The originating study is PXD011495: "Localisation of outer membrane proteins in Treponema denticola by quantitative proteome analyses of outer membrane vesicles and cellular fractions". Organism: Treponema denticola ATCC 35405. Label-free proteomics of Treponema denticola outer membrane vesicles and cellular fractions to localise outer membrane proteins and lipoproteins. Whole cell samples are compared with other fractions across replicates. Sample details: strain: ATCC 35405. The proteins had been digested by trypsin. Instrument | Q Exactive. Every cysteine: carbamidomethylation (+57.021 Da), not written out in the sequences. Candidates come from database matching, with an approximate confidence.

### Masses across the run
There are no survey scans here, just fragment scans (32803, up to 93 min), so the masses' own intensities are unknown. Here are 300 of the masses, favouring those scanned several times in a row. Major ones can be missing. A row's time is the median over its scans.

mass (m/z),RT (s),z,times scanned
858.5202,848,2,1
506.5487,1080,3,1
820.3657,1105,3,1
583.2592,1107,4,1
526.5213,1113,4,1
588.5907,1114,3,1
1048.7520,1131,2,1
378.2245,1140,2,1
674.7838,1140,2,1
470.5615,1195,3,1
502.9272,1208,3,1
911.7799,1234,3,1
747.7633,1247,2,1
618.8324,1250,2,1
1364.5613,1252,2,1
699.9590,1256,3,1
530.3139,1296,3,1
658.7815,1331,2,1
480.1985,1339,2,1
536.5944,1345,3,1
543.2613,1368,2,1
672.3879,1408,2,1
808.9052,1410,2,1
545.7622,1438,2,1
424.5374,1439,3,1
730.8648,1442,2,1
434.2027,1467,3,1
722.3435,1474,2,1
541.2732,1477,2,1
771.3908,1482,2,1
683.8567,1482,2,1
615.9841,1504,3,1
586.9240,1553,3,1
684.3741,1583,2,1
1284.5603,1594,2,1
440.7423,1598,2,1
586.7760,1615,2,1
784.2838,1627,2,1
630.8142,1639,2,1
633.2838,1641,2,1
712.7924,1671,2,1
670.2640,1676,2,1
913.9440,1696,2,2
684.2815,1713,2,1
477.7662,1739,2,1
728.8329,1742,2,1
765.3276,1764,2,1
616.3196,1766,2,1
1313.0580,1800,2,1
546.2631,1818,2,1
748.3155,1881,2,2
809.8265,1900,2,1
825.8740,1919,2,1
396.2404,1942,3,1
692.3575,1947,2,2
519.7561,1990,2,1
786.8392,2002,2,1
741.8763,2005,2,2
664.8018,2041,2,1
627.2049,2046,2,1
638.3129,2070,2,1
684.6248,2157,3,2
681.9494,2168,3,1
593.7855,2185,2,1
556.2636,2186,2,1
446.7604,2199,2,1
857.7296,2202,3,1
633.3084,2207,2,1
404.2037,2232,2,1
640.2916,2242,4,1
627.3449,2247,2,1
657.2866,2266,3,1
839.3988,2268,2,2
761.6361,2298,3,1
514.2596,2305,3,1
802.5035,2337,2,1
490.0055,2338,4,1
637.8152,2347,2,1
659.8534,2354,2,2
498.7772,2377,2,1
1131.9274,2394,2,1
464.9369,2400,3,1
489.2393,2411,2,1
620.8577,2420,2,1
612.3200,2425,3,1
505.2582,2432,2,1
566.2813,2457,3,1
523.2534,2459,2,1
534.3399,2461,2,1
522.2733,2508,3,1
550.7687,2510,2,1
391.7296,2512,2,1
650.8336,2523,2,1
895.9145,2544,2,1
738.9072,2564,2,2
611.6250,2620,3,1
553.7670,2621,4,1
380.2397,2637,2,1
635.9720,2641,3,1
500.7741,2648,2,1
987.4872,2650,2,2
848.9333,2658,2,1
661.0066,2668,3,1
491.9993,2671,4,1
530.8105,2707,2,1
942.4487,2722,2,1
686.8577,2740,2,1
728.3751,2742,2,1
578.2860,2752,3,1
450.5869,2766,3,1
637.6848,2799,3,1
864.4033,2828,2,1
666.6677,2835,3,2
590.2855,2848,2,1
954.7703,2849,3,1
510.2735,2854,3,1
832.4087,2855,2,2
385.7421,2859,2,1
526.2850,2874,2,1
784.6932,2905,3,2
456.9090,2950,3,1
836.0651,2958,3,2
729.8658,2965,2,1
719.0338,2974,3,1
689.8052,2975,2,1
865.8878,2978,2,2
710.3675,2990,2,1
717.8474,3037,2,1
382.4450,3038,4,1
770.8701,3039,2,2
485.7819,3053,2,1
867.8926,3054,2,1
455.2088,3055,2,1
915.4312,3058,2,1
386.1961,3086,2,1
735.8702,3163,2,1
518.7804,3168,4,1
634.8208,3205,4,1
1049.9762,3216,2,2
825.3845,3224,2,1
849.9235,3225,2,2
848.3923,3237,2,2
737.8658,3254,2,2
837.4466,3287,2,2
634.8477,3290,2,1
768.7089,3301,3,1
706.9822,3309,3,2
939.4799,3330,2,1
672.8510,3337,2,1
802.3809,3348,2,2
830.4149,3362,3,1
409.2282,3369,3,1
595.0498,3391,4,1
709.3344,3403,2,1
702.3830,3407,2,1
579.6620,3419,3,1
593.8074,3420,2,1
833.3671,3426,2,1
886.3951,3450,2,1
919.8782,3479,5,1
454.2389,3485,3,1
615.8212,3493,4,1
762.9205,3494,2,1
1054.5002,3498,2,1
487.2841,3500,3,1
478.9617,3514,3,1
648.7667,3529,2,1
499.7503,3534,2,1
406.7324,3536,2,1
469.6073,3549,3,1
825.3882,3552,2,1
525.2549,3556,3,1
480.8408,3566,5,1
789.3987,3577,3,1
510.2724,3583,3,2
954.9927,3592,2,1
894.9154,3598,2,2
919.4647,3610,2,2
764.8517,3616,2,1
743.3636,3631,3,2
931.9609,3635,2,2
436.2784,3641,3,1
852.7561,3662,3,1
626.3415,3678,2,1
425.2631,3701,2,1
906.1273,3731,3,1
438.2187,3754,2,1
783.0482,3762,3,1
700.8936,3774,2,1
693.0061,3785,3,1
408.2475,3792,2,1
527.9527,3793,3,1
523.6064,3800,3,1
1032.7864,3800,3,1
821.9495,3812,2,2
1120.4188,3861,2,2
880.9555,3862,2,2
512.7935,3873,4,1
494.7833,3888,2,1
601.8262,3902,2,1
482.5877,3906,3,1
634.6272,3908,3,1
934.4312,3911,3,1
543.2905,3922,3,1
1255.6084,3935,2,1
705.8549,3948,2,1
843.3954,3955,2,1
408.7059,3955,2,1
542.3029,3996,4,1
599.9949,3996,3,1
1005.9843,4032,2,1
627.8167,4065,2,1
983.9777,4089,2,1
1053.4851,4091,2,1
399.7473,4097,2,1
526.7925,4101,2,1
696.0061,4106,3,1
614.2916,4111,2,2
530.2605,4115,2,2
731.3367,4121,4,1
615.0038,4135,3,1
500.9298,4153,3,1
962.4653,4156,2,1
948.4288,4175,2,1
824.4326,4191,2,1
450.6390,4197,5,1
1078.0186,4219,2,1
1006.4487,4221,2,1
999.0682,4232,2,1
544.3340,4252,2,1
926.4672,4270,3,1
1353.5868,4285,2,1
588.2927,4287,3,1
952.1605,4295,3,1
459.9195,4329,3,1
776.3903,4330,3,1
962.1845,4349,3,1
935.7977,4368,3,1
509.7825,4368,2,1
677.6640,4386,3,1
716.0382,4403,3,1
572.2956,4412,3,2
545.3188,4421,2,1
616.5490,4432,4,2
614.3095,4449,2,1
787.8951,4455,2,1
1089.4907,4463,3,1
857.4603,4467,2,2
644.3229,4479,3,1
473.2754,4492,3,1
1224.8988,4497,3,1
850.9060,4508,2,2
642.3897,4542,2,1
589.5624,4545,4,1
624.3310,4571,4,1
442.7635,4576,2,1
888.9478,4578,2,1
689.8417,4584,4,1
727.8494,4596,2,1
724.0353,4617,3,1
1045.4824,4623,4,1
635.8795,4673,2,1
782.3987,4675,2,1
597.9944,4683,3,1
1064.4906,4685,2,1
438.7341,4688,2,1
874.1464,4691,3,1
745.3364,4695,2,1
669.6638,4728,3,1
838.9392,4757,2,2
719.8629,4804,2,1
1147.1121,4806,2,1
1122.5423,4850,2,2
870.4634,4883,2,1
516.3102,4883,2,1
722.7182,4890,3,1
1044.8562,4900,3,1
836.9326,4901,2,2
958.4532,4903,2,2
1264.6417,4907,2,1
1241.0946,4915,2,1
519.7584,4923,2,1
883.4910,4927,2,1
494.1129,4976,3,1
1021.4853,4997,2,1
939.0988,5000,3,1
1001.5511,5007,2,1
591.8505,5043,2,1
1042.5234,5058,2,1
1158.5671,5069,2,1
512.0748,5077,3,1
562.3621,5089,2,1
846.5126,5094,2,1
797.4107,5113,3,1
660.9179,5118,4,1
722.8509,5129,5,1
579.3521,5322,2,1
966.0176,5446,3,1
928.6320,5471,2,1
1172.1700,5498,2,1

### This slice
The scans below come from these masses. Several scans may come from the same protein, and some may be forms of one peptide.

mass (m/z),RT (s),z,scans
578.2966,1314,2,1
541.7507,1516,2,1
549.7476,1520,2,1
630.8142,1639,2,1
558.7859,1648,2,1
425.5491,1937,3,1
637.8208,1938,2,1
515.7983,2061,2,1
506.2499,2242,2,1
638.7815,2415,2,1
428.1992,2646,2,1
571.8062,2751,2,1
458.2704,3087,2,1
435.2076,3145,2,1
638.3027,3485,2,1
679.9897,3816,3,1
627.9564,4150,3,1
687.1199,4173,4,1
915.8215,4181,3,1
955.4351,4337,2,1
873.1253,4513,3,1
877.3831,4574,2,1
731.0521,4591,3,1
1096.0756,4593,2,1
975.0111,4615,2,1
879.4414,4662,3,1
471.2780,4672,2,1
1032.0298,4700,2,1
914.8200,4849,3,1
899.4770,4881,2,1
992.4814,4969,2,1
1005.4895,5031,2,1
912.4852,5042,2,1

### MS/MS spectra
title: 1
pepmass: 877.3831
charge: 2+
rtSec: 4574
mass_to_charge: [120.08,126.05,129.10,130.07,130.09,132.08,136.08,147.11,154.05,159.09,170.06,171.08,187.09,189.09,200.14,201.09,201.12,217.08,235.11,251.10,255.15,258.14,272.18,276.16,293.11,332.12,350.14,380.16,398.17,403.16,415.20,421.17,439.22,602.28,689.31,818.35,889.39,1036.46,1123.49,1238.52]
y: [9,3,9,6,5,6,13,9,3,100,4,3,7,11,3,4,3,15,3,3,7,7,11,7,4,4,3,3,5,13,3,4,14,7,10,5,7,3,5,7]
Peptide candidates: {"SEWLDSFAESYYEK": "99%"}
Protein: Phosphate acetyltransferase (pta, Q73RP3)
Fragment matches: imm. W (159.09), b2 (217.08), y3 (439.22), b3 (403.16), imm. Y (136.08), a2 (189.09), y5 (689.31), y1-H2O (129.10), imm. F (120.08), y1 (147.11), y2-H2O (258.14), y10 (1238.52), y4 (602.28), y7 (889.39), y2 (276.16), y1-NH3 (130.09), y9 (1123.49), y6 (818.35), internal DSF-H2O (332.12), internal AE (201.09), internal YE (293.11), internal DSFA (421.17), internal DSF (350.14), internal SY (251.10), internal SF (235.11), y8 (1036.46), internal WLD (415.20)

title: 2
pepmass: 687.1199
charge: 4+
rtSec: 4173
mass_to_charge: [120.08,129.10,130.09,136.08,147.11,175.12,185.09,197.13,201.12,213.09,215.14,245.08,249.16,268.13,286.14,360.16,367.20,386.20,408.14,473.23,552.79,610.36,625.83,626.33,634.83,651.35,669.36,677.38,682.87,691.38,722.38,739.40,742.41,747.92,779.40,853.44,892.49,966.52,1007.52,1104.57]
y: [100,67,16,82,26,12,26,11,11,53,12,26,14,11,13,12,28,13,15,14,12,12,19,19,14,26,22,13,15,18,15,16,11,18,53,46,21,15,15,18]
Peptide candidates: {"KAADSPVKGQANTLIFPDLGAGNIGYK": "99%"}
Protein: Phosphate acetyltransferase (pta, Q73RP3)
Fragment matches: imm. F (120.08), imm. Y (136.08), y1-H2O (129.10), y8 (779.40), internal PD (213.09), y3 (367.20), y1 (147.11), y6 (651.35), b4-NH3++ (185.09), b7 (669.36), y9 (892.49), y12++ (626.33), b13-H2O++ (625.83), b14++ (691.38), y11 (1104.57), b15++ (747.92), y14++ (739.40), y1-NH3 (130.09), y13++ (682.87), y7 (722.38), y10 (1007.52), b5 (473.23), b13++ (634.83), b4 (386.20), internal DLG (286.14), internal FPD (360.16), internal TL (215.14), y11++ (552.79), internal PV (197.13)

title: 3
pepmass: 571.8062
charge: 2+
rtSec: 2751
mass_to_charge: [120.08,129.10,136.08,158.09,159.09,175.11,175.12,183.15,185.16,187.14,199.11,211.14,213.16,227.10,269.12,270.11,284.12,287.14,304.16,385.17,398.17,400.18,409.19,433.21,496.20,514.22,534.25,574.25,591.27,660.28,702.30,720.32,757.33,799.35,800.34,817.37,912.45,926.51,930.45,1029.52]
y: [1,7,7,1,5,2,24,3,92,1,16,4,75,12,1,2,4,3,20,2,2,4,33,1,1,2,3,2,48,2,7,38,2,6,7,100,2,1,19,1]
Peptide candidates: {"LVLPEGTEER": "99%"}
Protein: Phosphate acetyltransferase (pta, Q73RP3)
Fragment matches: y7 (817.37), a2 (185.16), b2 (213.16), y5 (591.27), y6 (720.32), y7++ (409.19), y1 (175.12), y2 (304.16), y8 (930.45), internal PE-CO (199.11), internal PE (227.10), y7-NH3 (800.34), y6-H2O (702.30), y7-H2O (799.35), internal PEG (284.12), internal LP (211.14), y7-H2O++ (400.18), internal LP-CO (183.15), y4 (534.25), y2-NH3 (287.14), y5-NH3 (574.25), internal PEGTE (514.22), internal PEGT (385.17), y3 (433.21), y9 (1029.52), y1-NH3 (158.09)

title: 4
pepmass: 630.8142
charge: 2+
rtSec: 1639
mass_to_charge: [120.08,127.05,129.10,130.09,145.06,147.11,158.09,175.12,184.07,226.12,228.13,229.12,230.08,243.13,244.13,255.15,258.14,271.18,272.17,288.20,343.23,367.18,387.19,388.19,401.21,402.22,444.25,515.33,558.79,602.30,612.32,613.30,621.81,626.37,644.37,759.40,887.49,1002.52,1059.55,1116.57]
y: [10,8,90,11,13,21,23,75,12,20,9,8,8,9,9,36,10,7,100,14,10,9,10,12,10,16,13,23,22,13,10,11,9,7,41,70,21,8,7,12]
Peptide candidates: {"GSGGDKDENILR": "99%"}
Protein: Phosphate acetyltransferase (pta, Q73RP3)
Fragment matches: y1 (175.12), y6 (759.40), y5 (644.37), y4 (515.33), y1-NH3 (158.09), y10++ (558.79), y7 (887.49), y2 (288.20), y11++ (602.30), b2 (145.06), y7++ (444.25), y10 (1116.57), b3-H2O (184.07), internal NI (228.13), p-H2O++ (621.81), internal DK (244.13), y8 (1002.52), b2-H2O (127.05), internal GGD (230.08), y2-NH3 (271.18), y9 (1059.55), y5-H2O (626.37)

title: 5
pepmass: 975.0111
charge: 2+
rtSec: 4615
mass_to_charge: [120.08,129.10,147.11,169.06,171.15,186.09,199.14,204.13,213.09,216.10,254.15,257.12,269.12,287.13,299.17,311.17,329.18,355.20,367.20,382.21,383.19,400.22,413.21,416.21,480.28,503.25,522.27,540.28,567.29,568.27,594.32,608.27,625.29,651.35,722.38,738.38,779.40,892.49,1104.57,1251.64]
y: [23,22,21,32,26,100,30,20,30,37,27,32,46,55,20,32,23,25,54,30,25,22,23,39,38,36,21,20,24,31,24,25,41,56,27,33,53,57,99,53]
Against scan 2, this peptide measures about 796.44 Da lighter. Recurring here: scan 2's y1, y3, y6, y7, y8, y9 and y11.
Peptide candidates: {"GQANTLIFPDLGAGNIGYK": "99%"}
Protein: Phosphate acetyltransferase (pta, Q73RP3)
Fragment matches: b2 (186.09), y11 (1104.57), y9 (892.49), y6 (651.35), internal ANT (287.13), y3 (367.20), y12 (1251.64), y8 (779.40), internal ANT-H2O (269.12), y4 (480.28), internal NT (216.10), b3 (257.12), b2-NH3 (169.06), internal NTL-H2O (311.17), b6-NH3 (568.27), internal PD (213.09), y7 (722.38), internal PDLG (383.19), b6-H2O (567.29), y5 (594.32), internal NTL (329.18), imm. F (120.08), internal ANTL (400.22), y1-H2O (129.10), y1 (147.11), internal LGAG (299.17)

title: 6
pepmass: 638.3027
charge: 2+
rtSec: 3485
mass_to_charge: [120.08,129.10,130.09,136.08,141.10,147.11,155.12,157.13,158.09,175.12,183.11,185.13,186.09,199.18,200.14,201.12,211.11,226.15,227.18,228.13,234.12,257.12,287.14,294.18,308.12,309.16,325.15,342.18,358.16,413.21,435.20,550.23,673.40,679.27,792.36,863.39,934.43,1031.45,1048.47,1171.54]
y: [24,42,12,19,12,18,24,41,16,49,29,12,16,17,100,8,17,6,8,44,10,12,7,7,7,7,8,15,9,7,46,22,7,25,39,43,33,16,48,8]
Peptide candidates: {"NLNAALEDMER": "99%"}
Protein: Dicarboxylate transporter, periplasmic dicarboxylate-binding protein, putative (TDE_1020, Q73NY1)
Fragment matches: a2 (200.14), y1 (175.12), y9 (1048.47), y3 (435.20), b2 (228.13), y7 (863.39), internal AL-CO (157.13), y6 (792.36), y8 (934.43), y5 (679.27), y4 (550.23), b2-NH3 (211.11), internal NA (186.09), y9-NH3 (1031.45), y1-NH3 (158.09), b3 (342.18), internal AL (185.13), internal NAA (257.12), internal LED (358.16), b3-NH3 (325.15), y2-NH3 (287.14), b4 (413.21)

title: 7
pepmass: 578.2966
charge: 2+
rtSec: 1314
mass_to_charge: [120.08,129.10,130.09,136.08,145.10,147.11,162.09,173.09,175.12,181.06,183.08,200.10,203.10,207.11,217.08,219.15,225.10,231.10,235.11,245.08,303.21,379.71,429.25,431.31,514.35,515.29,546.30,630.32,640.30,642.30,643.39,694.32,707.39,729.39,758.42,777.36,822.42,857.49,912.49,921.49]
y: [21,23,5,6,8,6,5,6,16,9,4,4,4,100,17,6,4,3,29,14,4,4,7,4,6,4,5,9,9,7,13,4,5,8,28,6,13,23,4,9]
Peptide candidates: {"SFVDEM(+15.99)KRK": "99%"}
Protein: Phosphate acetyltransferase (pta, Q73RP3)
Fragment matches: a2 (207.11), b2 (235.11), y6-CH4SO (758.42), y7-CH4SO (857.49), y1-H2O (129.10), imm. F (120.08), internal DE-CO (217.08), internal DE (245.08), y5-CH4SO (643.39), y6 (822.42), y7 (921.49), y4-CH4SO (514.35), y1 (147.11), y5 (707.39), y1-NH3 (130.09), p-CH4SO++ (546.30), y2 (303.21), y3 (431.31)

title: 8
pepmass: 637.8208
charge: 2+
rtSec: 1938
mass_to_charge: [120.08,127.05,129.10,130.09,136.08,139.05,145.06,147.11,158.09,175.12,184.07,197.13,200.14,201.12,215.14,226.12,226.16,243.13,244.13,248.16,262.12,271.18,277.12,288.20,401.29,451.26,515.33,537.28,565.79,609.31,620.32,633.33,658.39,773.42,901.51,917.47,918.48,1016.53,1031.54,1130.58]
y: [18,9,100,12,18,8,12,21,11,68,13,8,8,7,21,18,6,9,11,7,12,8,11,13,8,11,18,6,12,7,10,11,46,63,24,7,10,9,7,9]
Compared with scan 4, this peptide measures about 14.01 Da heavier. Recurring here: that scan's b2, y1, y2 and y4. Shifted by that mass, divided by the ion's charge: that scan's y5 to 658.39, y6 to 773.42, y7 to 901.51, y7++ to 451.26, y8 to 1016.53.
Peptide candidates: {"GSGGDKDE(+14.02)NILR": "90%"}
Protein: Phosphate acetyltransferase (pta, Q73RP3)
Fragment matches: y1 (175.12), y6 (773.42), y5 (658.39), y7 (901.51), y4 (515.33), y2 (288.20), b3-H2O (184.07), y10++ (565.79), b2 (145.06), internal DK (244.13), y1-NH3 (158.09), y7++ (451.26), b2-H2O (127.05), y8 (1016.53), y10 (1130.58), y2-NH3 (271.18), y3 (401.29), y11++ (609.31), y9++ (537.28)

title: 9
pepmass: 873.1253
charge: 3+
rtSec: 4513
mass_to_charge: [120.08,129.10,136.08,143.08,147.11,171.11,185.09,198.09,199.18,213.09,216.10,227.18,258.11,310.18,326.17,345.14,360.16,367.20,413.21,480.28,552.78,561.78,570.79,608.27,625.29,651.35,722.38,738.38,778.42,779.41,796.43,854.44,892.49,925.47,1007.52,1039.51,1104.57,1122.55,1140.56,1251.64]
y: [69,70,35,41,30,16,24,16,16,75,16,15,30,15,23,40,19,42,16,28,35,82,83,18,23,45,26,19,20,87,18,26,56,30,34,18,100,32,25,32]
Compared with scan 2, the neutral mass is about 128.10 Da lighter. The peaks in common include scan 2's y3, y6, y7, y8, y9, y10, y11 and y11++. Moved by the same mass, divided by the ion's charge: that scan's b4 to 258.11 (b3 here), b5 to 345.14 (b4 here), b13++ to 570.79 (b12++ here).
Peptide candidates: {"AADSPVKGQANTLIFPDLGAGNIGYK": "99%"}
Protein: Phosphate acetyltransferase (pta, Q73RP3)
Fragment matches: y11 (1104.57), y8 (779.41), b12++ (570.79), b12-H2O++ (561.78), internal PD (213.09), y1-H2O (129.10), imm. F (120.08), y9 (892.49), y6 (651.35), y3 (367.20), b2 (143.08), b4 (345.14), imm. Y (136.08), y11++ (552.78), y10 (1007.52), y12 (1251.64), b12-H2O (1122.55), b10 (925.47), y1 (147.11), b3 (258.11), y4 (480.28), b9 (854.44), y7 (722.38), b12 (1140.56), internal SP (185.09), internal PDL (326.17), internal FPD (360.16), b11 (1039.51), internal NT-H2O (198.09), internal NT (216.10), internal LG (171.11), internal LI-CO (199.18), y2 (310.18), internal LI (227.18)

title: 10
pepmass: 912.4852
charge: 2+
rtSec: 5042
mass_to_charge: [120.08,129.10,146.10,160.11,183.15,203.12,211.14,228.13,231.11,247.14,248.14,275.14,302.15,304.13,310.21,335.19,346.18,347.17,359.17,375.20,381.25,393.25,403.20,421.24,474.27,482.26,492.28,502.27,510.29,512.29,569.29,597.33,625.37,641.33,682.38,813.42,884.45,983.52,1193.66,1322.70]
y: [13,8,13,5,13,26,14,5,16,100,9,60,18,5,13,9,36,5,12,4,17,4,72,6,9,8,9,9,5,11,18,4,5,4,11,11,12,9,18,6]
Peptide candidates: {"(+26.02)-TFAGVEPIVAMLSFSTK": "90%"}
Protein: Phosphate acetyltransferase (pta, Q73RP3)
Fragment matches: a2 (247.14), b4 (403.20), b2 (275.14), b3 (346.18), y5 (569.29), y11 (1193.66), internal PIVA (381.25), internal PI (211.14), internal PI-CO (183.15), imm. F (120.08), internal PIV (310.21), y8 (884.45), y6 (682.38), y7 (813.42), internal PIVAM (512.29), a5 (474.27), y3 (335.19), y9 (983.52), b5 (502.27), y4 (482.26), y1-H2O (129.10), y12 (1322.70), internal AGV (228.13), internal PIVAML (625.37), a4 (375.20), y11++ (597.33)

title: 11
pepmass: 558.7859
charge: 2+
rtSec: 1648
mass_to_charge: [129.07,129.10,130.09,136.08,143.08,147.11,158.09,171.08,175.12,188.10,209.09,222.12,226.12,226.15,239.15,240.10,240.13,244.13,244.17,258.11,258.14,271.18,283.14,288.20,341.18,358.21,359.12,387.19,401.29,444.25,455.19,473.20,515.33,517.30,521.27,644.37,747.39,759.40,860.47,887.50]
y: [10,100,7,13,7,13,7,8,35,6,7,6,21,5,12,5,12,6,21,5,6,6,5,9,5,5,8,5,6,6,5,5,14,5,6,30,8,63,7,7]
Against scan 4, this peptide measures about 144.06 Da lighter. Shared peaks include that scan's y1, y2, y4, y5, y6, y7 and y7++.
Peptide candidates: {"GGDKDENILR": "99%"}
Protein: Phosphate acetyltransferase (pta, Q73RP3)
Fragment matches: y6 (759.40), y1 (175.12), y5 (644.37), y4 (515.33), y2 (288.20), internal DEN (359.12), y7 (887.50), y1-NH3 (158.09), y7++ (444.25), y2-NH3 (271.18), y9-H2O++ (521.27), y3 (401.29), b5-H2O (455.19), b5 (473.20)

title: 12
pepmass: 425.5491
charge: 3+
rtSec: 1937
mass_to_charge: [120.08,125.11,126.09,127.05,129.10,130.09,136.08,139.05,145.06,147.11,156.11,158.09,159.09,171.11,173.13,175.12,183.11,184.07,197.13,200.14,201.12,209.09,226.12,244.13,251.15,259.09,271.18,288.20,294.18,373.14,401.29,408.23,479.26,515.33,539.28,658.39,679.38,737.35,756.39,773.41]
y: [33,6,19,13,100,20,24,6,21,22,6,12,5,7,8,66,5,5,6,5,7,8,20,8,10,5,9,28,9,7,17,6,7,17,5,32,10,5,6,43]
The same neutral mass as scan 8, at another charge and at about the same time. Shared peaks include that scan's b2, y1, y2, y3, y4, y5 and y6.
Peptide candidates: {"GSGGDKDE(+14.02)NILR": "90%"}
Protein: Phosphate acetyltransferase (pta, Q73RP3)
Fragment matches: y1 (175.12), y6 (773.41), y5 (658.39), y2 (288.20), b2 (145.06), y4 (515.33), y3 (401.29), b2-H2O (127.05), y1-NH3 (158.09), y2-NH3 (271.18), internal DK (244.13), internal DE(+14.02)N (373.14), y6-NH3 (756.39), b3-H2O (184.07), internal DE(+14.02) (259.09)

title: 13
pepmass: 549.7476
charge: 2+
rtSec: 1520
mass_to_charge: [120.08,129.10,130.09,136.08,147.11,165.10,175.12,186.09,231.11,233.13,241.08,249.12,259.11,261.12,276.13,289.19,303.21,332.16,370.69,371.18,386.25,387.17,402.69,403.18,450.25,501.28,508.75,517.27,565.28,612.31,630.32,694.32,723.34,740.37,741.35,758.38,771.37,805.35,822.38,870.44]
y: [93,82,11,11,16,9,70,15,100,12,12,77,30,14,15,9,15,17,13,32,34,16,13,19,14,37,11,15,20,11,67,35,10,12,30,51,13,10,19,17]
Peptide candidates: {"EFQEDM(+15.99)KR": "99%"}
Protein: Dicarboxylate transporter, periplasmic dicarboxylate-binding protein, putative (TDE_1020, Q73NY1)
Fragment matches: imm. F (120.08), a2 (249.12), y1 (175.12), y5-CH4SO (630.32), y6-CH4SO (758.38), y4-CH4SO (501.28), y5 (694.32), y3-CH4SO (386.25), b2-H2O (259.11), y4 (565.28), y6-NH3++ (403.18), y6 (822.38), b3-H2O (387.17), y2 (303.21), y3 (450.25), y6-H2O++ (402.69), y6-NH3 (805.35)

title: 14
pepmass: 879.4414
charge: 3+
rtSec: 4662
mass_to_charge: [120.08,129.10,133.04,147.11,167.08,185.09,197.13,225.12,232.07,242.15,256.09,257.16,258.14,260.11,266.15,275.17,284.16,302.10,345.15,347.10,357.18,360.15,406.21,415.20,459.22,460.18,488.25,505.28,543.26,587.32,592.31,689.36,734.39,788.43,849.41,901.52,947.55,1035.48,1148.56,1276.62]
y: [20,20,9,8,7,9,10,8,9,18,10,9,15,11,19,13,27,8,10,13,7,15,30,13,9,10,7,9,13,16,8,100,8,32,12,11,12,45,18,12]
Peptide candidates: {"KPDFVFDGEIQLDCAIVPSVMQK": "99%"}
Protein: Phosphate acetyltransferase (pta, Q73RP3)
Fragment matches: y6 (689.36), b9 (1035.48), y7 (788.43), y3 (406.21), internal VPS (284.16), y1-H2O (129.10), imm. F (120.08), internal VPS-H2O (266.15), b10 (1148.56), internal IQ (242.15), b5 (587.32), internal PDF (360.15), y2-NH3 (258.14), internal PSVMQ (543.26), internal DCA (347.10), y2 (275.17), internal PSVM (415.20), b11 (1276.62), b7 (849.41), internal MQ (260.11), y8 (901.52), internal LDCA (460.18), internal VP (197.13), y2-H2O (257.16), imm. C(cam) (133.04), internal PS (185.09), internal PDFV (459.22), y4 (505.28), internal CA (232.07), b6 (734.39), internal DGE (302.10), y5 (592.31), y1 (147.11), internal QLD (357.18), internal PS-H2O (167.08), b4 (488.25)

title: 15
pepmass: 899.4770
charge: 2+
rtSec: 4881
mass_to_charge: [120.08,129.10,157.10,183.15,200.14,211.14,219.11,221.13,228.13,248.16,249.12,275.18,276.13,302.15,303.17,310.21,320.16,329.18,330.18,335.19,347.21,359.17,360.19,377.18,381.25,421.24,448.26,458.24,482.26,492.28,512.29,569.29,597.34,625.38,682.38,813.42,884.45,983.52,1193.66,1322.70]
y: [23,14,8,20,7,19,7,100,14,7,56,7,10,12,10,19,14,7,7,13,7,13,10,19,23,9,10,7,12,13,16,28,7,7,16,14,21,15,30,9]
Relative to scan 10, this peptide measures about 26.02 Da lighter. Recurring here: that scan's y5, y6, y7, y8, y9, y11, y11++ and y12. Moved by the same mass: that scan's b2 to 249.12, b3 to 320.16, b4 to 377.18.
Peptide candidates: {"TFAGVEPIVAMLSFSTK": "99%"}
Protein: Phosphate acetyltransferase (pta, Q73RP3)
Fragment matches: a2 (221.13), b2 (249.12), y11 (1193.66), y5 (569.29), imm. F (120.08), internal PIVA (381.25), y8 (884.45), internal PI-CO (183.15), internal PIV (310.21), internal PI (211.14), b4 (377.18), internal PIVAM (512.29), y6 (682.38), y9 (983.52), y7 (813.42), internal AGV (228.13), y1-H2O (129.10), b3 (320.16), b4-H2O (359.17), y3 (335.19), y4 (482.26), b3-H2O (302.15), internal FAG (276.13), y12 (1322.70), internal GV (157.10), internal FA (219.11), internal PIVAML (625.38), b5-H2O (458.24), y11++ (597.34), y2 (248.16)

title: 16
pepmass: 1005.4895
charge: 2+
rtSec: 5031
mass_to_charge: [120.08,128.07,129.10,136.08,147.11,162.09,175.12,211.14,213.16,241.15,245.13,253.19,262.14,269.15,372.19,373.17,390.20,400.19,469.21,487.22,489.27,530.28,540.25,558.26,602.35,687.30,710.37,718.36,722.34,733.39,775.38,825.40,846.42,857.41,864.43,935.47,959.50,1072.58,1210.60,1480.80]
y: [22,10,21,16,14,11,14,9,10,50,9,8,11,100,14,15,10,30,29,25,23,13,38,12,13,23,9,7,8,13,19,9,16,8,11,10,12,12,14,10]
Peptide candidates: {"(+26.02)-IEMSAELGFAAMMLVQDK": "90%"}
Protein: Phosphate acetyltransferase (pta, Q73RP3)
Fragment matches: b2 (269.15), a2 (241.15), b5-H2O (540.25), b3 (400.19), b4-H2O (469.21), b4 (487.22), b6 (687.30), y4 (489.27), imm. F (120.08), y1-H2O (129.10), y7-H2O (846.42), y3-NH3 (373.17), y3-H2O (372.19), y11 (1210.60), y1 (147.11), y6 (733.39), y5 (602.35), b5 (558.26), y2 (262.14), y7 (864.43), y3 (390.20), internal LV (213.16), y8 (935.47), internal ML (245.13), b8 (857.41)

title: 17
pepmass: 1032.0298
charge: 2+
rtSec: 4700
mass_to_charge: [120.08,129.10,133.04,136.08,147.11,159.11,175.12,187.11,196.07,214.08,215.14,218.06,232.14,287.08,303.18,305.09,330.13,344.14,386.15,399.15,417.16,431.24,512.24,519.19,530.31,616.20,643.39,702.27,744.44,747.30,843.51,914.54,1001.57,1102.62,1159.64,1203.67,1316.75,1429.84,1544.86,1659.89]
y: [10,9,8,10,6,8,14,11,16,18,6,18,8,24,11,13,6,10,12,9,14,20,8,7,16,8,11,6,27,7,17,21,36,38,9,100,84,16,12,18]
Peptide candidates: {"GCSVDDIITTSAVTLVQAGR": "99%"}
Protein: Phosphate acetyltransferase (pta, Q73RP3)
Fragment matches: y12 (1203.67), y13 (1316.75), y11 (1102.62), y10 (1001.57), y7 (744.44), b3-H2O (287.08), y9 (914.54), y4 (431.24), b2 (218.06), y16 (1659.89), y8 (843.51), y14 (1429.84), y5 (530.31), y1 (175.12), internal SVDD (417.16), b3 (305.09), y15 (1544.86), b4-H2O (386.15), y3 (303.18), y6 (643.39), internal SV (187.11), internal DDI (344.14), imm. C(cam) (133.04), y2 (232.14), internal SV-CO (159.11), b6-H2O (616.20), b5 (519.19), b7 (747.30), internal IT (215.14), internal VDD (330.13)

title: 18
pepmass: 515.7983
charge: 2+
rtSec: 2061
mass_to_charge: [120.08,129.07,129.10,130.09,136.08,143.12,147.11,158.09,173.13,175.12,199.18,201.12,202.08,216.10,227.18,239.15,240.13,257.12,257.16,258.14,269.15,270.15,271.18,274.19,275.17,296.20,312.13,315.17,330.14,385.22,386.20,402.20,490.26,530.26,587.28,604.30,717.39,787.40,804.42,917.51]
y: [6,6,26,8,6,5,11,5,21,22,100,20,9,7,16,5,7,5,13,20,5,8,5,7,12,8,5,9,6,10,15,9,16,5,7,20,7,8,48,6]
Peptide candidates: {"IISLNSQQK": "99%"}
Protein: Dicarboxylate transporter, periplasmic dicarboxylate-binding protein, putative (TDE_1020, Q73NY1)
Fragment matches: a2 (199.18), y7 (804.42), y1-H2O (129.10), internal IS-CO (173.13), y2-NH3 (258.14), internal IS (201.12), y5 (604.30), y4 (490.26), b2 (227.18), y3-NH3 (386.20), y2-H2O (257.16), y2 (275.17), y1 (147.11), y3-H2O (385.22), internal SLN (315.17), internal SLNS (402.20), internal NS (202.08), y7-NH3 (787.40), b3-H2O (296.20), y1-NH3 (130.09), y6 (717.39), y5-NH3 (587.28), internal SQ (216.10), y8 (917.51), internal NSQ (330.14), internal NSQ-H2O (312.13), internal QQ (257.12)

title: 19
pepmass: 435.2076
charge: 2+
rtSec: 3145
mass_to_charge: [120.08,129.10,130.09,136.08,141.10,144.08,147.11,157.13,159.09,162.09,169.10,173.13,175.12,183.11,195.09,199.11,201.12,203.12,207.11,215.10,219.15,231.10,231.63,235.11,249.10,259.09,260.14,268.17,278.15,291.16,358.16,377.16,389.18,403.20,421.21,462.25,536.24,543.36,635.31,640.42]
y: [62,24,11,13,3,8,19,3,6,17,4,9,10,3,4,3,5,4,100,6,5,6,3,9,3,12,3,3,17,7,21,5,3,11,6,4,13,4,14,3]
Against scan 7, this peptide measures about 286.18 Da lighter. Shared peaks include scan 7's b2 and y1. Moved by the same mass: scan 7's y5 to 421.21 (y3 here), y6 to 536.24 (y4 here), y7 to 635.31 (y5 here).
Peptide candidates: {"SFVDE(+14.02)MK": "90%"}
Protein: Phosphate acetyltransferase (pta, Q73RP3)
Fragment matches: a2 (207.11), imm. F (120.08), y1-H2O (129.10), internal VDE(+14.02) (358.16), y1 (147.11), y2 (278.15), y5 (635.31), y4 (536.24), internal DE(+14.02) (259.09), y1-NH3 (130.09), y3-H2O (403.20), b2 (235.11), y3 (421.21), internal DE(+14.02)-CO (231.10), internal VD (215.10), y2-H2O (260.14)

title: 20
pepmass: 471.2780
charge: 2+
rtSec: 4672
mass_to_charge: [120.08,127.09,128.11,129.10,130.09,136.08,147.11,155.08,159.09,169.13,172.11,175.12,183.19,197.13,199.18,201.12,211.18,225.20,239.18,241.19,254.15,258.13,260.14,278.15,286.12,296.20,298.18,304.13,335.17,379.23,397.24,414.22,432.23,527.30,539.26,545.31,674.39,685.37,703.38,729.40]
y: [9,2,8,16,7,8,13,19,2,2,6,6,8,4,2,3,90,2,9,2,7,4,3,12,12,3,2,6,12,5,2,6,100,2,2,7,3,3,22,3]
Peptide candidates: {"(+26.02)-VIGTLPGMK": "90%"}
Protein: Phosphate acetyltransferase (pta, Q73RP3)
Fragment matches: y4 (432.23), a2 (211.18), y7 (703.38), internal PG (155.08), y1-H2O (129.10), y1 (147.11), internal PGM (286.12), y2 (278.15), y3 (335.17), b2 (239.18), y5 (545.31), y1-NH3 (130.09), y4-H2O (414.22), b4-H2O (379.23), b3 (296.20), y7-H2O (685.37), y2-H2O (260.14), b4 (397.24), internal PG-CO (127.09)

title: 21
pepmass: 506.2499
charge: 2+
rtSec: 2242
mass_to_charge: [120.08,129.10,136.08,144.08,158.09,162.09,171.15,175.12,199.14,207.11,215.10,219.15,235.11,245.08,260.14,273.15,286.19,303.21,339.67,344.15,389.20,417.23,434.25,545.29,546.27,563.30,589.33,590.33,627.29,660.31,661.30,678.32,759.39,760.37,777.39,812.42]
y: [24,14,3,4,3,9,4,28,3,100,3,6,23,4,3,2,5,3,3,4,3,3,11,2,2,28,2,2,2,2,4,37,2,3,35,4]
Compared with scan 19, this peptide measures about 142.08 Da heavier. Shared peaks include scan 19's b2. Moved by the same mass: that scan's y3 to 563.30 (y4 here), y4 to 678.32 (y5 here), y5 to 777.39 (y6 here).
Peptide candidates: {"SFVDEMKR": "99%"}
Protein: Phosphate acetyltransferase (pta, Q73RP3)
Fragment matches: a2 (207.11), y5 (678.32), y6 (777.39), y1 (175.12), y4 (563.30), imm. F (120.08), b2 (235.11), y3 (434.25), y2-NH3 (286.19), y5-NH3 (661.30), internal VDE (344.15), internal DE (245.08), y2 (303.21), y5++ (339.67), y1-NH3 (158.09), internal VD (215.10), y6-NH3 (760.37), y3-NH3 (417.23), y6++ (389.20), internal MK (260.14), y4-H2O (545.29), y4-H2O++ (273.15), y5-H2O (660.31), y4-NH3 (546.27), y6-H2O (759.39)

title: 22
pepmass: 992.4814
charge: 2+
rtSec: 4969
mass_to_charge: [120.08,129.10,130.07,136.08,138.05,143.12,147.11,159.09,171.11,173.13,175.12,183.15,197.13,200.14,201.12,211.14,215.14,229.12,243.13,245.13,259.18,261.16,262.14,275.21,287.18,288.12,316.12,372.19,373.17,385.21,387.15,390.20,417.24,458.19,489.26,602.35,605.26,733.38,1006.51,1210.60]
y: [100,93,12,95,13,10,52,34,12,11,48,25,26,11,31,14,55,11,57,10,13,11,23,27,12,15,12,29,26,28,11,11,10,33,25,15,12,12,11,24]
Against scan 16, the neutral mass is about 26.02 Da lighter. The peaks in common include scan 16's y1, y2, y3, y4, y5, y6 and y11. Shifted by that mass: scan 16's b2 to 243.13.
Peptide candidates: {"IEMSAELGFAAMMLVQDK": "99%"}
Protein: Phosphate acetyltransferase (pta, Q73RP3)
Fragment matches: imm. F (120.08), y1-H2O (129.10), b2 (243.13), a2 (215.14), y1 (147.11), y3-H2O (372.19), y3-NH3 (373.17), y4 (489.26), y11 (1210.60), y2 (262.14), y5 (602.35), internal SAE (288.12), y6 (733.38), internal LG (171.11), y3 (390.20), y9 (1006.51), internal LG-CO (143.12)

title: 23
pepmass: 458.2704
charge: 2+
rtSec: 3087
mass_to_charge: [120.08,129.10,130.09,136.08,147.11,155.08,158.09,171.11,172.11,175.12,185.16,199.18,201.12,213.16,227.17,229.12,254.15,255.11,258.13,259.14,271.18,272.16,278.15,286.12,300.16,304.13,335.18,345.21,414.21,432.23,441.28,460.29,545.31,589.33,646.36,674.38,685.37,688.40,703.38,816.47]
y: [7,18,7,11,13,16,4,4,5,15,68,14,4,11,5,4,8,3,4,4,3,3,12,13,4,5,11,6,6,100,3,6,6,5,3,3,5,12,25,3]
Relative to scan 20, the neutral mass is about 26.02 Da lighter. Recurring here: that scan's y1, y2, y3, y4, y5 and y7. Shifted by that mass: scan 20's b2 to 213.16.
Peptide candidates: {"VIGTLPGMK": "99%"}
Protein: Phosphate acetyltransferase (pta, Q73RP3)
Fragment matches: y4 (432.23), a2 (185.16), y7 (703.38), y1-H2O (129.10), internal PG (155.08), y1 (147.11), internal PGM (286.12), y2 (278.15), y3 (335.18), b2 (213.16), internal IGT-H2O (254.15), y1-NH3 (130.09), y4-H2O (414.21), y5 (545.31), y7-H2O (685.37), internal IG (171.11), internal IGT (272.16), y6 (646.36), y8 (816.47)

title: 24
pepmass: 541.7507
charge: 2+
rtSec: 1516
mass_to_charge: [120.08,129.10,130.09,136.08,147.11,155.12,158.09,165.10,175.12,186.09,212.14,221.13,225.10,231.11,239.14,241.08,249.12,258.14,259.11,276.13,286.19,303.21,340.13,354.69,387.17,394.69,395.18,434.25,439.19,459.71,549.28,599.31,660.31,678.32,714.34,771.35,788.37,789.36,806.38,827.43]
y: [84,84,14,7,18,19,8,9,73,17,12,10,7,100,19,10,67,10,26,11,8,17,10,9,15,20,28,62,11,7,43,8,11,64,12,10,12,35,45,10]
Relative to scan 13, this peptide measures about 15.99 Da lighter. Shared peaks include that scan's y1 and y2. Moved by the same mass: scan 13's y3 to 434.25, y4 to 549.28, y5 to 678.32, y6 to 806.38.
Peptide candidates: {"EFQEDMKR": "99%"}
Protein: Dicarboxylate transporter, periplasmic dicarboxylate-binding protein, putative (TDE_1020, Q73NY1)
Fragment matches: imm. F (120.08), y1 (175.12), a2 (249.12), y5 (678.32), y3 (434.25), y6 (806.38), y4 (549.28), y6-NH3 (789.36), y6-NH3++ (395.18), b2-H2O (259.11), y6-H2O++ (394.69), y2 (303.21), b3-H2O (387.17), y6-H2O (788.37), y5-H2O (660.31), y1-NH3 (158.09), y2-NH3 (286.19)

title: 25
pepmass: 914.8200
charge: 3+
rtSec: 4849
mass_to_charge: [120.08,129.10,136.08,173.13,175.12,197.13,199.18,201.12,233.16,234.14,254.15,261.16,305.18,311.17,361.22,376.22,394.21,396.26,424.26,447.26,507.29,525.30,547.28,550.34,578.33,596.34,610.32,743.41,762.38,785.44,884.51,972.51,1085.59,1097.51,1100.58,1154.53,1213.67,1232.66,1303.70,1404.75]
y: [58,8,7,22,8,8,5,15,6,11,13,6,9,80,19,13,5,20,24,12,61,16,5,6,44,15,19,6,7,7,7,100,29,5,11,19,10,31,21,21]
Peptide candidates: {"SIVDEKLVSELFLIGSDDAVYAAASK selected as M+2": "90%"}
Protein: Phosphate acetyltransferase (pta, Q73RP3)
Fragment matches: imm. F (120.08), a2 (173.13), y6 (610.32), y12 (1154.53), b2 (201.12), y4 (376.22), y5 (447.26), b10 (1100.58), y2 (234.14), b11 (1213.67), y3 (305.18), y1-H2O (129.10), b8 (884.51), b7 (785.44), imm. Y (136.08), internal LF (261.16), internal LF-CO (233.16), y11 (1097.51)

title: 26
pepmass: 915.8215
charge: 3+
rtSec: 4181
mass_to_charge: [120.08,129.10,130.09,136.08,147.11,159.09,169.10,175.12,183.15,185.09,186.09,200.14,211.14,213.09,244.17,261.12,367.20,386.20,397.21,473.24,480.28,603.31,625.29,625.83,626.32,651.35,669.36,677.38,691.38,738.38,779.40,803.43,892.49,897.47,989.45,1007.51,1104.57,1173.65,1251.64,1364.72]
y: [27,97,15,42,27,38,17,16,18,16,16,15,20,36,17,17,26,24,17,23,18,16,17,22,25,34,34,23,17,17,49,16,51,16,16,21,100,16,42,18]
The same neutral mass as scan 2, at another charge and at about the same time. The peaks in common include that scan's y1, y3, y6, y8, y9, y10, y11 and y12++.
Peptide candidates: {"KAADSPVKGQANTLIFPDLGAGNIGYK": "99%"}
Protein: Phosphate acetyltransferase (pta, Q73RP3)
Fragment matches: y11 (1104.57), y1-H2O (129.10), y9 (892.49), y8 (779.40), y12 (1251.64), imm. Y (136.08), internal PD (213.09), b7 (669.36), y6 (651.35), y1 (147.11), imm. F (120.08), y3 (367.20), y12++ (626.32), b4 (386.20), b5 (473.24), b13-H2O++ (625.83), y10 (1007.51), y4 (480.28), y13 (1364.72), b14++ (691.38), internal GQ (186.09), b4-NH3++ (185.09), b2 (200.14), y1-NH3 (130.09)

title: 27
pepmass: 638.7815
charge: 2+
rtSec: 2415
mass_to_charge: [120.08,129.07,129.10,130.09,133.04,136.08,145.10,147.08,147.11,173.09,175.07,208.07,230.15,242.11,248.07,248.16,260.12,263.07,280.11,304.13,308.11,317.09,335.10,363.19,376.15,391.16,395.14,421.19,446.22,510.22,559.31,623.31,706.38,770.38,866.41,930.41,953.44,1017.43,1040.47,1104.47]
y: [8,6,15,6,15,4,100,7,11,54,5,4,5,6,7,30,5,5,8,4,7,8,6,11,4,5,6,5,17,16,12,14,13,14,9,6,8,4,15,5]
Peptide candidates: {"TASSCFLM(+15.99)DTK": "99%"}
Protein: Phosphate acetyltransferase (pta, Q73RP3)
Fragment matches: a2 (145.10), b2 (173.09), y2 (248.16), y4-CH4SO (446.22), y4 (510.22), imm. C(cam) (133.04), y1-H2O (129.10), y9-CH4SO (1040.47), y5 (623.31), y6 (770.38), y6-CH4SO (706.38), y5-CH4SO (559.31), y1 (147.11), y3 (363.19), y7-CH4SO (866.41), y8-CH4SO (953.44), internal SSC-H2O (317.09), internal CF-CO (280.11), imm. F (120.08), internal CF (308.11), internal SC (248.07), internal SS-CO (147.08), y1-NH3 (130.09), y7 (930.41), internal SSC (335.10), internal SCF (395.14), b3-H2O (242.11), b3 (260.12), internal CFL (421.19), y9 (1104.47), y2-H2O (230.15), internal M(+15.99)D (263.07), internal SS (175.07), internal LM(+15.99)D (376.15), y8 (1017.43)

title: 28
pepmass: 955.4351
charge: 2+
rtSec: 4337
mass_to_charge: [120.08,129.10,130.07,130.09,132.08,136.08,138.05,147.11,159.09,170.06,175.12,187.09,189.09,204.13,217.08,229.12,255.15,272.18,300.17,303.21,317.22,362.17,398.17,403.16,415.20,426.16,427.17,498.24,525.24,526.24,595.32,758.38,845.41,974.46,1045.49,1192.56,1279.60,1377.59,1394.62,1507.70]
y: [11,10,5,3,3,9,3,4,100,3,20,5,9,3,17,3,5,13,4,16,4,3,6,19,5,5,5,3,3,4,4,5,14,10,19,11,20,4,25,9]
Against scan 1, this peptide measures about 156.10 Da heavier. Shared peaks include that scan's b2 and b3. Shifted by that mass: scan 1's y1 to 303.21 (y2 here), y3 to 595.32 (y4 here), y4 to 758.38 (y5 here), y5 to 845.41 (y6 here), y6 to 974.46 (y7 here).
Peptide candidates: {"SEWLDSFAESYYEKR": "99%"}
Protein: Phosphate acetyltransferase (pta, Q73RP3)
Fragment matches: imm. W (159.09), y11 (1394.62), y10 (1279.60), y1 (175.12), y8 (1045.49), b3 (403.16), b2 (217.08), y2 (303.21), y6 (845.41), internal WL-CO (272.18), imm. F (120.08), y9 (1192.56), y7 (974.46), imm. Y (136.08), y12 (1507.70), a2 (189.09), internal WLD (415.20), y5 (758.38), internal WL (300.17), y4 (595.32), y11-NH3 (1377.59), internal LD (229.12), b4-H2O (498.24)

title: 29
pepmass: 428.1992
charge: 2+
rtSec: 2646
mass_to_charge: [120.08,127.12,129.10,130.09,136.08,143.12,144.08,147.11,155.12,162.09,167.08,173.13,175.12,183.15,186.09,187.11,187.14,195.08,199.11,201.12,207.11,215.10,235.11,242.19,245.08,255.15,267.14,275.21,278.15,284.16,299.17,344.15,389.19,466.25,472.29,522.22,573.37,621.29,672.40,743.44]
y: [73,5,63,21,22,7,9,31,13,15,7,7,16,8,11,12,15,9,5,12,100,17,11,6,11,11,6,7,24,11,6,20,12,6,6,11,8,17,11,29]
Relative to scan 19, the neutral mass is about 14.02 Da lighter. Shared peaks include scan 19's b2, y1 and y2. Shifted by that mass: that scan's y4 to 522.22, y5 to 621.29.
Peptide candidates: {"SFVDEMK": "95%"}
Protein: Phosphate acetyltransferase (pta, Q73RP3)
Fragment matches: a2 (207.11), imm. F (120.08), y1-H2O (129.10), y1 (147.11), y2 (278.15), y1-NH3 (130.09), internal VDE (344.15), internal VD (215.10), y5 (621.29), y3-H2O (389.19), internal VD-CO (187.11), internal DE (245.08), y4 (522.22), b2 (235.11)

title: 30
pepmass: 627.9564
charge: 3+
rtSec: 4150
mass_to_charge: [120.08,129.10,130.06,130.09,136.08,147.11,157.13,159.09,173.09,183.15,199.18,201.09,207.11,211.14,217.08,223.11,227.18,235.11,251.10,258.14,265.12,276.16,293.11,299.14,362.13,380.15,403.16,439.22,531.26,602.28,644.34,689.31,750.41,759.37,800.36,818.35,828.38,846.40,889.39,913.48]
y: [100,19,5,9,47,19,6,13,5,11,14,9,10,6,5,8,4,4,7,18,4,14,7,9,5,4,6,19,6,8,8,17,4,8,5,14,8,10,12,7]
Against scan 1, the neutral mass is about 128.10 Da heavier. Recurring here: scan 1's y1, y2, y3, y4, y5, y6 and y7. Moved by the same mass: that scan's b3 to 531.26 (b4 here).
Peptide candidates: {"KSEWLDSFAESYYEK": "99%"}
Protein: Phosphate acetyltransferase (pta, Q73RP3)
Fragment matches: imm. F (120.08), imm. Y (136.08), y3 (439.22), y1-H2O (129.10), y1 (147.11), y2-H2O (258.14), y5 (689.31), y6 (818.35), y2 (276.16), imm. W (159.09), y7 (889.39), b7 (846.40), internal SF-CO (207.11), y1-NH3 (130.09), internal AE (201.09), b6 (759.37), internal SY-CO (223.11), b7-H2O (828.38), y4 (602.28), b5 (644.34), internal YE (293.11), internal SY (251.10), b4 (531.26), internal ESY-H2O (362.13), b3++ (173.09), internal SE (217.08), internal ESY (380.15), internal SF (235.11), internal YE-CO (265.12)

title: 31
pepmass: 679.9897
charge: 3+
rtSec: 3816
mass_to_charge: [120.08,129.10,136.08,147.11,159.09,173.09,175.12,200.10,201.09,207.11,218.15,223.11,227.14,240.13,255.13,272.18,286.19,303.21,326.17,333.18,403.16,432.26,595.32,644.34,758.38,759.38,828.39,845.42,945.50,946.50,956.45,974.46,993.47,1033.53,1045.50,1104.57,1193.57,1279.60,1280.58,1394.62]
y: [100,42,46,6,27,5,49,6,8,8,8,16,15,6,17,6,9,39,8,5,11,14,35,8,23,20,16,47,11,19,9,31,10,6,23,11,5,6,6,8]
Compared with scan 28, this peptide measures about 128.09 Da heavier. Recurring here: scan 28's y2, y4, y5, y6, y7, y8, y10 and y11.
Peptide candidates: {"KSEWLDSFAESYYEKR": "99%"}
Protein: Phosphate acetyltransferase (pta, Q73RP3)
Fragment matches: imm. F (120.08), y1 (175.12), y6 (845.42), imm. Y (136.08), y2 (303.21), y4 (595.32), y7 (974.46), imm. W (159.09), y8 (1045.50), y5 (758.38), b6 (759.38), b7-H2O (828.39), y3 (432.26), internal SEW (403.16), b8 (993.47), y7-H2O (956.45), y2-NH3 (286.19), y11 (1394.62), internal AE (201.09), b5 (644.34), y10 (1279.60), b11 (1280.58), b3++ (173.09)

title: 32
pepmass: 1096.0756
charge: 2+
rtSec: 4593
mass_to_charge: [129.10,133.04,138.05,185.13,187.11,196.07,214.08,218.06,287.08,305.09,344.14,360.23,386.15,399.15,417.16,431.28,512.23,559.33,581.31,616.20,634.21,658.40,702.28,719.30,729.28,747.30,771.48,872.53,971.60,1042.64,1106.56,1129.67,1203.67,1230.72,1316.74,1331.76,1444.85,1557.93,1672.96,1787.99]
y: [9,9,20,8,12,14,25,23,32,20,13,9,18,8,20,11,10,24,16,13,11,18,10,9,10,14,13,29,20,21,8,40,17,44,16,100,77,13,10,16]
Relative to scan 17, the neutral mass is about 128.09 Da heavier. The peaks in common include scan 17's b2, b3 and b7. Shifted by that mass: scan 17's y2 to 360.23 (y3 here), y4 to 559.33 (y5 here), y5 to 658.40 (y6 here), y6 to 771.48 (y7 here), y7 to 872.53 (y8 here).
Peptide candidates: {"GCSVDDIITTSAVTLVQAGRK": "99%"}
Protein: Phosphate acetyltransferase (pta, Q73RP3)
Fragment matches: y13 (1331.76), y14 (1444.85), y12 (1230.72), y11 (1129.67), b3-H2O (287.08), y8 (872.53), y5 (559.33), b2 (218.06), y10 (1042.64), b3 (305.09), internal SVDD (417.16), y9 (971.60), b4-H2O (386.15), y6 (658.40), y17 (1787.99), b7 (747.30), internal DDI (344.14), y7 (771.48), b6-H2O (616.20), y15 (1557.93), internal SV (187.11), b6 (634.21), b7-H2O (729.28), y16 (1672.96), y3 (360.23), y1-H2O (129.10), a7 (719.30), imm. C(cam) (133.04)

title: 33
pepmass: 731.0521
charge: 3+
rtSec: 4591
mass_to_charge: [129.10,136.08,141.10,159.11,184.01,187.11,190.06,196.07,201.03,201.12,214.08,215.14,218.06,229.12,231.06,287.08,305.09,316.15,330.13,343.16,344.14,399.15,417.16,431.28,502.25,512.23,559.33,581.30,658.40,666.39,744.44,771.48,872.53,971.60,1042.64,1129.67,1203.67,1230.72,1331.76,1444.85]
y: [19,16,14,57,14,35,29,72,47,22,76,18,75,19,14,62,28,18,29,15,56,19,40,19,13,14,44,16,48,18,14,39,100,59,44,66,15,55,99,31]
Same neutral mass as scan 32, at another charge and at about the same time. Recurring here: that scan's y7, y8, y9, y10, y11, y12, y13 and y14.
Peptide candidates: {"GCSVDDIITTSAVTLVQAGRK": "99%"}
Protein: Phosphate acetyltransferase (pta, Q73RP3)
Fragment matches: y8 (872.53), y13 (1331.76), b2 (218.06), y11 (1129.67), b3-H2O (287.08), y9 (971.60), internal SV-CO (159.11), internal DDI (344.14), y12 (1230.72), y6 (658.40), y5 (559.33), y10 (1042.64), internal SVDD (417.16), y7 (771.48), internal SV (187.11), y14 (1444.85), a2 (190.06), internal VDD (330.13), b3 (305.09), internal VT (201.12), internal DI (229.12), y1-H2O (129.10), internal IT (215.14), y13++ (666.39), internal DD (231.06)

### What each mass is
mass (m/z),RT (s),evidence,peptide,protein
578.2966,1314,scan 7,SFVDEM(+15.99)KRK,pta
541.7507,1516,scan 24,EFQEDMKR,"Dicarboxylate transporter, periplasmic dicarboxylate-binding protein, putative (Q73NY1)"
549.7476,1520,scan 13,EFQEDM(+15.99)KR,"Dicarboxylate transporter, periplasmic dicarboxylate-binding protein, putative (Q73NY1)"
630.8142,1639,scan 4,GSGGDKDENILR,pta
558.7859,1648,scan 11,GGDKDENILR,pta
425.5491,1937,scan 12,GSGGDKDE(+14.02)NILR,pta
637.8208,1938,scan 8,GSGGDKDE(+14.02)NILR,pta
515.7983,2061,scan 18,IISLNSQQK,"Dicarboxylate transporter, periplasmic dicarboxylate-binding protein, putative (Q73NY1)"
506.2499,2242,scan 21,SFVDEMKR,pta
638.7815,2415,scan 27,TASSCFLM(+15.99)DTK,pta
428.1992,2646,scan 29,SFVDEMK,pta
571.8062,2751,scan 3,LVLPEGTEER,pta
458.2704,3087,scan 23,VIGTLPGMK,pta
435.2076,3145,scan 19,SFVDE(+14.02)MK,pta
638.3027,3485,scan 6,NLNAALEDMER,"Dicarboxylate transporter, periplasmic dicarboxylate-binding protein, putative (Q73NY1)"
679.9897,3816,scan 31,KSEWLDSFAESYYEKR,pta
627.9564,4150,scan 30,KSEWLDSFAESYYEK,pta
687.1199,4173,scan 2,KAADSPVKGQANTLIFPDLGAGNIGYK,pta
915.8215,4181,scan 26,KAADSPVKGQANTLIFPDLGAGNIGYK,pta
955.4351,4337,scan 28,SEWLDSFAESYYEKR,pta
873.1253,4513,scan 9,AADSPVKGQANTLIFPDLGAGNIGYK,pta
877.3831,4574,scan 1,SEWLDSFAESYYEK,pta
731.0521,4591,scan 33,GCSVDDIITTSAVTLVQAGRK,pta
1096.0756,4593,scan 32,GCSVDDIITTSAVTLVQAGRK,pta
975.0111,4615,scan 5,GQANTLIFPDLGAGNIGYK,pta
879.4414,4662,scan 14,KPDFVFDGEIQLDCAIVPSVMQK,pta
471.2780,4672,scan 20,(+26.02)-VIGTLPGMK,pta
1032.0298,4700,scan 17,GCSVDDIITTSAVTLVQAGR,pta
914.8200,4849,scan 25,SIVDEKLVSELFLIGSDDAVYAAASK selected as M+2,pta
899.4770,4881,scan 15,TFAGVEPIVAMLSFSTK,pta
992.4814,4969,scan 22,IEMSAELGFAAMMLVQDK,pta
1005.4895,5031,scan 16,(+26.02)-IEMSAELGFAAMMLVQDK,pta
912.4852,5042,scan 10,(+26.02)-TFAGVEPIVAMLSFSTK,pta

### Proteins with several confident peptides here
- Scans 1, 2, 3, 4, 5, 7, 8, 9, 10, 11, 12, 14, 15, 16, 17, 19, 20, 21, 22, 23, 25, 26, 27, 28, 29, 30, 31, 32 and 33: 21 peptides of Phosphate acetyltransferase (pta, Q73RP3). These scans cover residues 2-10, 18-27, 34-59, 74-89, 101-118, 140-159, 198-226, 238-287 and 315-335 of its 335 residues.
- Scans 6, 13, 18 and 24: 3 peptides of Dicarboxylate transporter, periplasmic dicarboxylate-binding protein, putative (TDE_1020, Q73NY1). These scans cover residues 272-282, 295-303 and 309-316 of its 342 residues.